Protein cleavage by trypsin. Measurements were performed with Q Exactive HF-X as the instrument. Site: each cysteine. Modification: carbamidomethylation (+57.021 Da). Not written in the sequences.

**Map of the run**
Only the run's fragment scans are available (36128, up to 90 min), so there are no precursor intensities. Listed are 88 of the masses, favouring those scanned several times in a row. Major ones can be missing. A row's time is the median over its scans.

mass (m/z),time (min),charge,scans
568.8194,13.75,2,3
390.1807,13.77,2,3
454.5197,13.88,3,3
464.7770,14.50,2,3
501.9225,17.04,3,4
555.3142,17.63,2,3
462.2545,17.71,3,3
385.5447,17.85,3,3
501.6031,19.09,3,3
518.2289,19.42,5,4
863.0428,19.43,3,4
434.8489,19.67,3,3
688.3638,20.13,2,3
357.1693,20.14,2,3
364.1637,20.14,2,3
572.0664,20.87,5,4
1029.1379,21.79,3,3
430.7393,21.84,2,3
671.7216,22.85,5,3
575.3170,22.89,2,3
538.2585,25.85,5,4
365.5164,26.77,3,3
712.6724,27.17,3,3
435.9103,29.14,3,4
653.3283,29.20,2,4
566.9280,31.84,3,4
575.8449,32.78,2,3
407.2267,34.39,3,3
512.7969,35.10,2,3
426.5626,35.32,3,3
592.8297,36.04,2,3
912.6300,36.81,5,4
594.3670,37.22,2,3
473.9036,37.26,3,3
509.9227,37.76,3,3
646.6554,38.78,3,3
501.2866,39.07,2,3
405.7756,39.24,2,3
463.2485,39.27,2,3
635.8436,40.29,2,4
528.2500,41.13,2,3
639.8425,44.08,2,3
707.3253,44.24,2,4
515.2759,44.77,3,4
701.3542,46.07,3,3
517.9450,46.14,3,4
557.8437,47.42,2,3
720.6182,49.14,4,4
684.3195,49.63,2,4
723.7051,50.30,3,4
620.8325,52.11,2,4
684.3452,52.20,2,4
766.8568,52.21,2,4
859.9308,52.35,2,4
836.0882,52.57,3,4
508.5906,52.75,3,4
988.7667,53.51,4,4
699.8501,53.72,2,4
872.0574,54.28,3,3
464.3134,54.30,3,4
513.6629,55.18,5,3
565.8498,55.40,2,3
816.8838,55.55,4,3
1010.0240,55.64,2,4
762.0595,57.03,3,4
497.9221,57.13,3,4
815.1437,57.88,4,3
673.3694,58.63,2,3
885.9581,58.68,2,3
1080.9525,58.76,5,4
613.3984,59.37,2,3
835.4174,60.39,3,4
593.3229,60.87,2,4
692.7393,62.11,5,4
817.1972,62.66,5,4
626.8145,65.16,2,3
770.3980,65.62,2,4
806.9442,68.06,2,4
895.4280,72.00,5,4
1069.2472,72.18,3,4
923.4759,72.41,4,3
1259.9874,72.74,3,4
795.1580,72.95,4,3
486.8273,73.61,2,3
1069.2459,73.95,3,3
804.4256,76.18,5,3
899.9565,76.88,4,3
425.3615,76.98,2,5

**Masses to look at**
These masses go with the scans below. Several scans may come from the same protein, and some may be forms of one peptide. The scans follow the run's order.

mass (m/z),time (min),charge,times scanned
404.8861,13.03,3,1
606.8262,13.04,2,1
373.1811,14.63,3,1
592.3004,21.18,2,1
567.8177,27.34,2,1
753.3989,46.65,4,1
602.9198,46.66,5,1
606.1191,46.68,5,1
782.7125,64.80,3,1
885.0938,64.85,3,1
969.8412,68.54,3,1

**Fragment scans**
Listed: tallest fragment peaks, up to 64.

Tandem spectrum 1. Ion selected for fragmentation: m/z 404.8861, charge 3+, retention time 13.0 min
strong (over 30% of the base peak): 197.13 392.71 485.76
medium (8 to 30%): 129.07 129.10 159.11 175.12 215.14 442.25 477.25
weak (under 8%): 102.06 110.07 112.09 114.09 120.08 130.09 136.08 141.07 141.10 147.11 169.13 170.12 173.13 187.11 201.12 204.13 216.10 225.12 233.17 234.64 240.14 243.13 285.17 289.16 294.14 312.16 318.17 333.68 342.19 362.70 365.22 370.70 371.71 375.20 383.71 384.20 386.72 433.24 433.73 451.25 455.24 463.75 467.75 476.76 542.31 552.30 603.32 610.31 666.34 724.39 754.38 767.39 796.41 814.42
Matched peaks:
mz,ion
175.12,y1
234.64,y3^2+
285.17,y4^2+
342.19,y5^2+
392.71,y6^2+
442.25,y7^2+
485.76,y8^2+
542.31,y9^2+
243.13,b2
451.25,y3-17
552.30,y4-17
666.34,y5-17
333.68,y5-17^2+
767.39,y6-17
383.71,y6-18^2+
384.20,y6-17^2+
433.24,y7-18^2+
433.73,y7-17^2+
476.76,y8-18^2+
477.25,y8-17^2+
225.12,b2-18
312.16,b3-18
102.06,a1
215.14,a2
159.11,int SV-28
173.13,int IS-28
187.11,int SV
201.12,int IS
216.10,int TN
110.07,imm(H)
112.09,imm(R-17)
Peptide call: EISVTNTHRR
Reliability: confident
Also possible: none found

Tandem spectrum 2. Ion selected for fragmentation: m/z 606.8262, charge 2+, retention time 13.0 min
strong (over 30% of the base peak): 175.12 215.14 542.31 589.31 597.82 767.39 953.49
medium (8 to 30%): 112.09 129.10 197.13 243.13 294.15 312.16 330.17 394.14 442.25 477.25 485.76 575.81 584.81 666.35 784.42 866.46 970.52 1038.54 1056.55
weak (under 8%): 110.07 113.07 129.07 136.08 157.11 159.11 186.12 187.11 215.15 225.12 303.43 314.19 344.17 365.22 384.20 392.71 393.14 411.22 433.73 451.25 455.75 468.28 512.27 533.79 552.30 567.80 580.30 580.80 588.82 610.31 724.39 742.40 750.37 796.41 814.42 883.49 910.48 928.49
The same neutral mass as scan 1, in a different charge state and at about the same time. Recurring here: that scan's b2, y1, y6^2+, y7^2+, y8^2+ and y9^2+.
Matched peaks:
mz,ion
175.12,y1
468.28,y3
784.42,y6
392.71,y6^2+
883.49,y7
442.25,y7^2+
970.52,y8
485.76,y8^2+
542.31,y9^2+
243.13,b2
330.17,b3
1038.54,b9
157.11,y1-18
314.19,y2-17
451.25,y3-17
552.30,y4-17
666.35,y5-17
767.39,y6-17
384.20,y6-17^2+
866.46,y7-17
433.73,y7-17^2+
953.49,y8-17
477.25,y8-17^2+
533.79,y9-17^2+
225.12,b2-18
312.16,b3-18
411.22,b4-18
512.27,b5-18
215.14,a2
597.82,precursor-18^2+
159.11,int SV-28
187.11,int SV
110.07,imm(H)
112.09,imm(R-17)
Peptide call: EISVTNTHRR
Reliability: confident
Also possible: none found

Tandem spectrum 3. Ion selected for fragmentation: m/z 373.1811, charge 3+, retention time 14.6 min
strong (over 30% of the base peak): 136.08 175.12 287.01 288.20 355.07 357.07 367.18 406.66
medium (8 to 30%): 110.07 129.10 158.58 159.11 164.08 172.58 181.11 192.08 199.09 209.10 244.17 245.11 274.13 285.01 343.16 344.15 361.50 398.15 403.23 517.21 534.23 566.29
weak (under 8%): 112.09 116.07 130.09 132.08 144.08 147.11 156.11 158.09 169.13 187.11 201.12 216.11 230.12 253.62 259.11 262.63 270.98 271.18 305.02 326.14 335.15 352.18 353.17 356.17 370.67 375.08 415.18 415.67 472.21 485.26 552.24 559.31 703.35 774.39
Matched peaks:
mz,ion
175.12,y1
288.20,y2
403.23,y3
566.29,y4
703.35,y5
352.18,y5^2+
415.18,b4
552.24,b5
415.67,b7^2+
472.21,b8^2+
158.09,y1-17
271.18,y2-17
534.23,b5-18
406.66,b7-18^2+
367.18,precursor-18^3+
110.07,imm(H)
112.09,imm(R-17)
136.08,imm(Y)
Peptide call: DGEIHYS(fo)IR
Reliability: fairly confident
Also possible: none found

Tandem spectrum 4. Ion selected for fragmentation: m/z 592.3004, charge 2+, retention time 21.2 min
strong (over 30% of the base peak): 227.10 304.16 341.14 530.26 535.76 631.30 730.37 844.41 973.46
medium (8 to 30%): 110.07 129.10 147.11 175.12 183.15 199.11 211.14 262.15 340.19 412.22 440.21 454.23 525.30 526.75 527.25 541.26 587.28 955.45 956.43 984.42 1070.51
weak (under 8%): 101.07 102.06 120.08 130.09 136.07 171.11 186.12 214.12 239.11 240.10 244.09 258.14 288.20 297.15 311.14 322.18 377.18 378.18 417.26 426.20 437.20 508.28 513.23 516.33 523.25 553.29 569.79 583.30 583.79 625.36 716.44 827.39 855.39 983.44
Matched peaks:
mz,ion
175.12,y1
304.16,y2
530.26,y4
631.30,y5
730.37,y6
844.41,y7
973.46,y8
1070.51,y9
535.76,y9^2+
211.14,b2
340.19,b3
454.23,b4
553.29,b5
513.23,y4-17
827.39,y7-17
955.45,y8-18
956.43,y8-17
526.75,y9-18^2+
527.25,y9-17^2+
322.18,b3-18
437.20,b4-17
183.15,a2
525.30,a5
583.30,precursor-18^2+
583.79,precursor-17^2+
171.11,int TP-28
186.12,int NV-28
199.11,int TP
214.12,int NV
227.10,int PE
244.09,int EN
341.14,int PEN
412.22,int NVTP
440.21,int PENV
541.26,int PENVT
102.06,imm(E)
Peptide call: LPENVTPEER
Reliability: confident
Also possible: none found

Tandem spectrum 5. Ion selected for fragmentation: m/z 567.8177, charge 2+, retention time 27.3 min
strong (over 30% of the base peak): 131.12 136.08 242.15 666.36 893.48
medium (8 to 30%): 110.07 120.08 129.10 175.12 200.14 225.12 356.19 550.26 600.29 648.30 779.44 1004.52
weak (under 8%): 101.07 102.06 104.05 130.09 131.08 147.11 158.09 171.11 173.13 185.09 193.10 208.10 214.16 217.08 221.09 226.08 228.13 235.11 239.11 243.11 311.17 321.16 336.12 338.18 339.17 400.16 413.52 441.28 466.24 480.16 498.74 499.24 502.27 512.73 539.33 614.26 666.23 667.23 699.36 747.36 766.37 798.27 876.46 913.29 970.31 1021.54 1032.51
Matched peaks:
mz,ion
175.12,y1
338.18,y2
466.24,y3
666.36,y5
779.44,y6
893.48,y7
1021.54,y8
242.15,b2
356.19,b3
158.09,y1-17
321.16,y2-17
550.26,y4-17
876.46,y7-17
1004.52,y8-17
502.27,y8-18^2+
225.12,b2-17
339.17,b3-17
214.16,a2
200.14,int NI-28
228.13,int NI
243.11,int QN
101.07,imm(Q)
136.08,imm(Y)
Peptide call: LQNIVTQYR
Reliability: confident
Also possible: none found

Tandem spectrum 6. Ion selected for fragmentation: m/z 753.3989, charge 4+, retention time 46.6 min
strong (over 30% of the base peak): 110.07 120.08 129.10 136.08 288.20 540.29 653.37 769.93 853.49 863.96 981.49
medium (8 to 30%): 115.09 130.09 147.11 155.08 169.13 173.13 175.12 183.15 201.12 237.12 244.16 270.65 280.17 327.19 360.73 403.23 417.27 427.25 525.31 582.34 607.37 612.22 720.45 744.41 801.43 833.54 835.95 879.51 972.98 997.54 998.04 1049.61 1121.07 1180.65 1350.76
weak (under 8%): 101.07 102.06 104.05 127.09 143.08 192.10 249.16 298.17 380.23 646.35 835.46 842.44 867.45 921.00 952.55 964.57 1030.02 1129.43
Matched peaks:
mz,ion
175.12,y1
288.20,y2
403.23,y3
540.29,y4
270.65,y4^2+
653.37,y5
327.19,y5^2+
853.49,y7
427.25,y7^2+
952.55,y8
1049.61,y9
525.31,y9^2+
607.37,b5
720.45,b6
360.73,b6^2+
833.54,b7
417.27,b7^2+
964.57,b8
1180.65,b10
1350.76,b12
744.41,b13^2+
801.43,b14^2+
981.49,b18^2+
1030.02,b19^2+
972.98,b18-17^2+
1121.07,b21-18^2+
173.13,int VT-28
201.12,int VT
280.17,int PVT-18
298.17,int PVT
104.05,imm(M)
110.07,imm(H)
Peptide call: TRHVIIIMTDGLHNMGGDPVTVIHDIR
Reliability: confident
Also possible: none found

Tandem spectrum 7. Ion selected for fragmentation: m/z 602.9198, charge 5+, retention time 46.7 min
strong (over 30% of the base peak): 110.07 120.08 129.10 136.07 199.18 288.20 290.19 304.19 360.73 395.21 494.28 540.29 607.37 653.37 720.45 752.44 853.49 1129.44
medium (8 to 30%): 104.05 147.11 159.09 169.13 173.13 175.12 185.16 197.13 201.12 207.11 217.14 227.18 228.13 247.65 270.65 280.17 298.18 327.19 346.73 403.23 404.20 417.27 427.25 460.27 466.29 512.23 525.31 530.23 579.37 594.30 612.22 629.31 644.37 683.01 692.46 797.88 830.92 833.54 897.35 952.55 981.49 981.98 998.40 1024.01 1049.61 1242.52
Same neutral mass as scan 6, at another charge and at about the same time. Shared peaks include that scan's y4^2+, y5, y5^2+, y7, y7^2+, y8, y9 and y9^2+.
Matched peaks:
mz,ion
175.12,y1
288.20,y2
403.23,y3
540.29,y4
270.65,y4^2+
653.37,y5
327.19,y5^2+
752.44,y6
853.49,y7
427.25,y7^2+
952.55,y8
1049.61,y9
525.31,y9^2+
830.92,y15^2+
1024.01,y19^2+
683.01,y19^3+
395.21,b3
494.28,b4
247.65,b4^2+
607.37,b5
304.19,b5^2+
720.45,b6
360.73,b6^2+
833.54,b7
417.27,b7^2+
981.49,b18^2+
466.29,a4
579.37,a5
692.46,a6
169.13,int PV-28
173.13,int VT-28
197.13,int PV
199.18,int II-28
201.12,int VT
227.18,int II
280.17,int PVT-18
298.18,int PVT
104.05,imm(M)
110.07,imm(H)
981.98,b18^2+ isotope
Peptide call: TRHVIIIMTDGLHNMGGDPVTVIHDIR
Reliability: confident
Also possible: none found

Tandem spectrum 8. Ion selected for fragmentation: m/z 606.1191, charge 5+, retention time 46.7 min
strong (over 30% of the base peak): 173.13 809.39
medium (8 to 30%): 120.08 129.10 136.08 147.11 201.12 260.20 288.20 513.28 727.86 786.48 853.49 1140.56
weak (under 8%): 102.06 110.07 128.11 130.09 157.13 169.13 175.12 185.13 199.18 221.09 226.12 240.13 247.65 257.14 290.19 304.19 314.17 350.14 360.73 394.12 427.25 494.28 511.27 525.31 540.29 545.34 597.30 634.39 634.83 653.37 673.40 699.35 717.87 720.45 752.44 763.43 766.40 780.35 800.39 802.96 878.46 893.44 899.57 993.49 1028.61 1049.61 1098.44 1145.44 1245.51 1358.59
Relative to scan 6, this peptide measures about 15.99 Da heavier. Recurring here: scan 6's b6^2+, y1, y2, y4, y5, y7, y9 and y9^2+.
Matched peaks:
mz,ion
175.12,y1
288.20,y2
540.29,y4
653.37,y5
752.44,y6
853.49,y7
1049.61,y9
525.31,y9^2+
494.28,b4
247.65,b4^2+
304.19,b5^2+
720.45,b6
360.73,b6^2+
110.07,imm(H)
Peptide call: TRHVIIIM(ox)TDGLHNMGGDPVTVIHDIR
Reliability: tentative
Also possible: TRHVIIIMTDGLHNM(ox)GGDPVTVIHDIR - doubtful
Further peaks fit a co-eluting peptide: SIYGEKFDDENFILK, charge 3, m/z 606.64; its peaks: y1 147.11, b2 201.12, y2 260.20, y5 634.39, y6 763.43, y7 878.46, y8 993.49, y9 1140.56

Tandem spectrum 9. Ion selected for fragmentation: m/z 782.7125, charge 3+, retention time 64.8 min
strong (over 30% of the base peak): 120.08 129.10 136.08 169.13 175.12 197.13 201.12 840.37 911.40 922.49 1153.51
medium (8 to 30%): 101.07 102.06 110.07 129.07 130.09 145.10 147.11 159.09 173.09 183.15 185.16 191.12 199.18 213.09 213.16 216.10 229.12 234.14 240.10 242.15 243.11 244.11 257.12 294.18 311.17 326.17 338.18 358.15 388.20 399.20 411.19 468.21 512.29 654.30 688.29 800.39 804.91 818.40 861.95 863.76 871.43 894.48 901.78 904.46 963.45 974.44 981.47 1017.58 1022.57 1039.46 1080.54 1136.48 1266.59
Matched peaks:
mz,ion
175.12,y1
654.30,y5
840.37,y7
911.40,y8
1039.46,y9
1153.51,y10
1266.59,y11
257.12,b2
818.40,b7
981.47,b8
1080.54,b9
1136.48,y10-17
240.10,b2-17
468.21,b4-17
688.29,b6-17
800.39,b7-18
963.45,b8-18
101.07,a1
129.07,int AG
185.16,int VI-28
201.12,int LD-28
213.16,int VI
229.12,int LD
242.15,int QL
243.11,int NQ
102.06,imm(E)
120.08,imm(F)
136.08,imm(Y)
Peptide call: QQLDYGIYVINQAGESMFNR
Reliability: confident
Also possible: none found

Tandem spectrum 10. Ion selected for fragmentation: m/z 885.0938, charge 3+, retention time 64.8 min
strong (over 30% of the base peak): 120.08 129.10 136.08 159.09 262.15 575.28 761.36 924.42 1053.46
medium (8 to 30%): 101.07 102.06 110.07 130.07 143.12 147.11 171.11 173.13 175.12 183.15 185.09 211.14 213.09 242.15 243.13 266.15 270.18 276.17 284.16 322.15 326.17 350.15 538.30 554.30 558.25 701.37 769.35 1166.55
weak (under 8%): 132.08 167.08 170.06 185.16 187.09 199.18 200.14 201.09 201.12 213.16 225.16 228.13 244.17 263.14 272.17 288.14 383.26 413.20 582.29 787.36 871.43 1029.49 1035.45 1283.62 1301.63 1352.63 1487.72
Matched peaks:
mz,ion
175.12,y1
262.15,y2
575.28,y5
288.14,y5^2+
761.36,y6
924.42,y7
1053.46,y8
1166.55,y9
1352.63,y10
276.17,b2
538.30,b4
701.37,b5
1301.63,b11
1487.72,b12
558.25,y5-17
1035.45,y8-18
1283.62,b11-18
183.15,int PL-28
211.14,int PL
243.13,int IE
263.14,int YV
322.15,int YW-28
326.17,int PLD
350.15,int YW
413.20,int PLDS
554.30,int KYVY
102.06,imm(E)
120.08,imm(F)
136.08,imm(Y)
159.09,imm(W)
Peptide call: FKYVYPLDSSTWIEYWPTDSR
Reliability: confident
Also possible: none found

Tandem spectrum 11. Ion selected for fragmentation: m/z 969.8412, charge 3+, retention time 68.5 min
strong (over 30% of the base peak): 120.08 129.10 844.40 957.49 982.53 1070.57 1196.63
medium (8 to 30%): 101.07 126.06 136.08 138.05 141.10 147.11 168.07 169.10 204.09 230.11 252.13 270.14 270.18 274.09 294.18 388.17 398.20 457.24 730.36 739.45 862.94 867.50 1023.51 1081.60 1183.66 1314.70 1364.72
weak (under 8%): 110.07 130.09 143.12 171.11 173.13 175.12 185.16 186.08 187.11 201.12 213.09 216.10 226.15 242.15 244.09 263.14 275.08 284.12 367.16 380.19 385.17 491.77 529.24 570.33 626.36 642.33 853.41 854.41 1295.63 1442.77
Matched peaks:
mz,ion
147.11,y1
294.18,y2
457.24,y3
570.33,y4
730.36,y5
844.40,y6
957.49,y7
1070.57,y8
1183.66,y9
1314.70,y10
1442.77,y11
171.11,b2
626.36,b6
739.45,b7
867.50,b8
982.53,b9
491.77,b9^2+
1081.60,b10
1196.63,b11
1364.72,b13
862.94,b16^2+
129.10,y1-18
130.09,y1-17
143.12,a2
141.10,int PA-28
169.10,int PA
213.09,int DP
216.10,int QD-28
230.11,int TQ
242.15,int LQ
244.09,int QD
252.13,int PAT-18
270.14,int PAT
275.08,int NC
284.12,int DPA
385.17,int DPAT
388.17,int LNC
398.20,int PATQ
529.24,int PATQM
642.33,int PATQML
101.07,imm(Q)
120.08,imm(F)
136.08,imm(Y)
Peptide call: GLIRDALQDVDPATQMLLLNCLYFK
Reliability: confident
Also possible: none found

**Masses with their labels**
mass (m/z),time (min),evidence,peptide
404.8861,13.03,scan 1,EISVTNTHRR
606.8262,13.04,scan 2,EISVTNTHRR
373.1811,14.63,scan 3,DGEIHYS(fo)IR
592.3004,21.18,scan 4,LPENVTPEER
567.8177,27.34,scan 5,LQNIVTQYR
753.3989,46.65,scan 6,TRHVIIIMTDGLHNMGGDPVTVIHDIR
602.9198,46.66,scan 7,TRHVIIIMTDGLHNMGGDPVTVIHDIR
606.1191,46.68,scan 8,TRHVIIIM(ox)TDGLHNMGGDPVTVIHDIR (site uncertain)
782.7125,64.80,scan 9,QQLDYGIYVINQAGESMFNR
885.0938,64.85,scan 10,FKYVYPLDSSTWIEYWPTDSR
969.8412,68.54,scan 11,GLIRDALQDVDPATQMLLLNCLYFK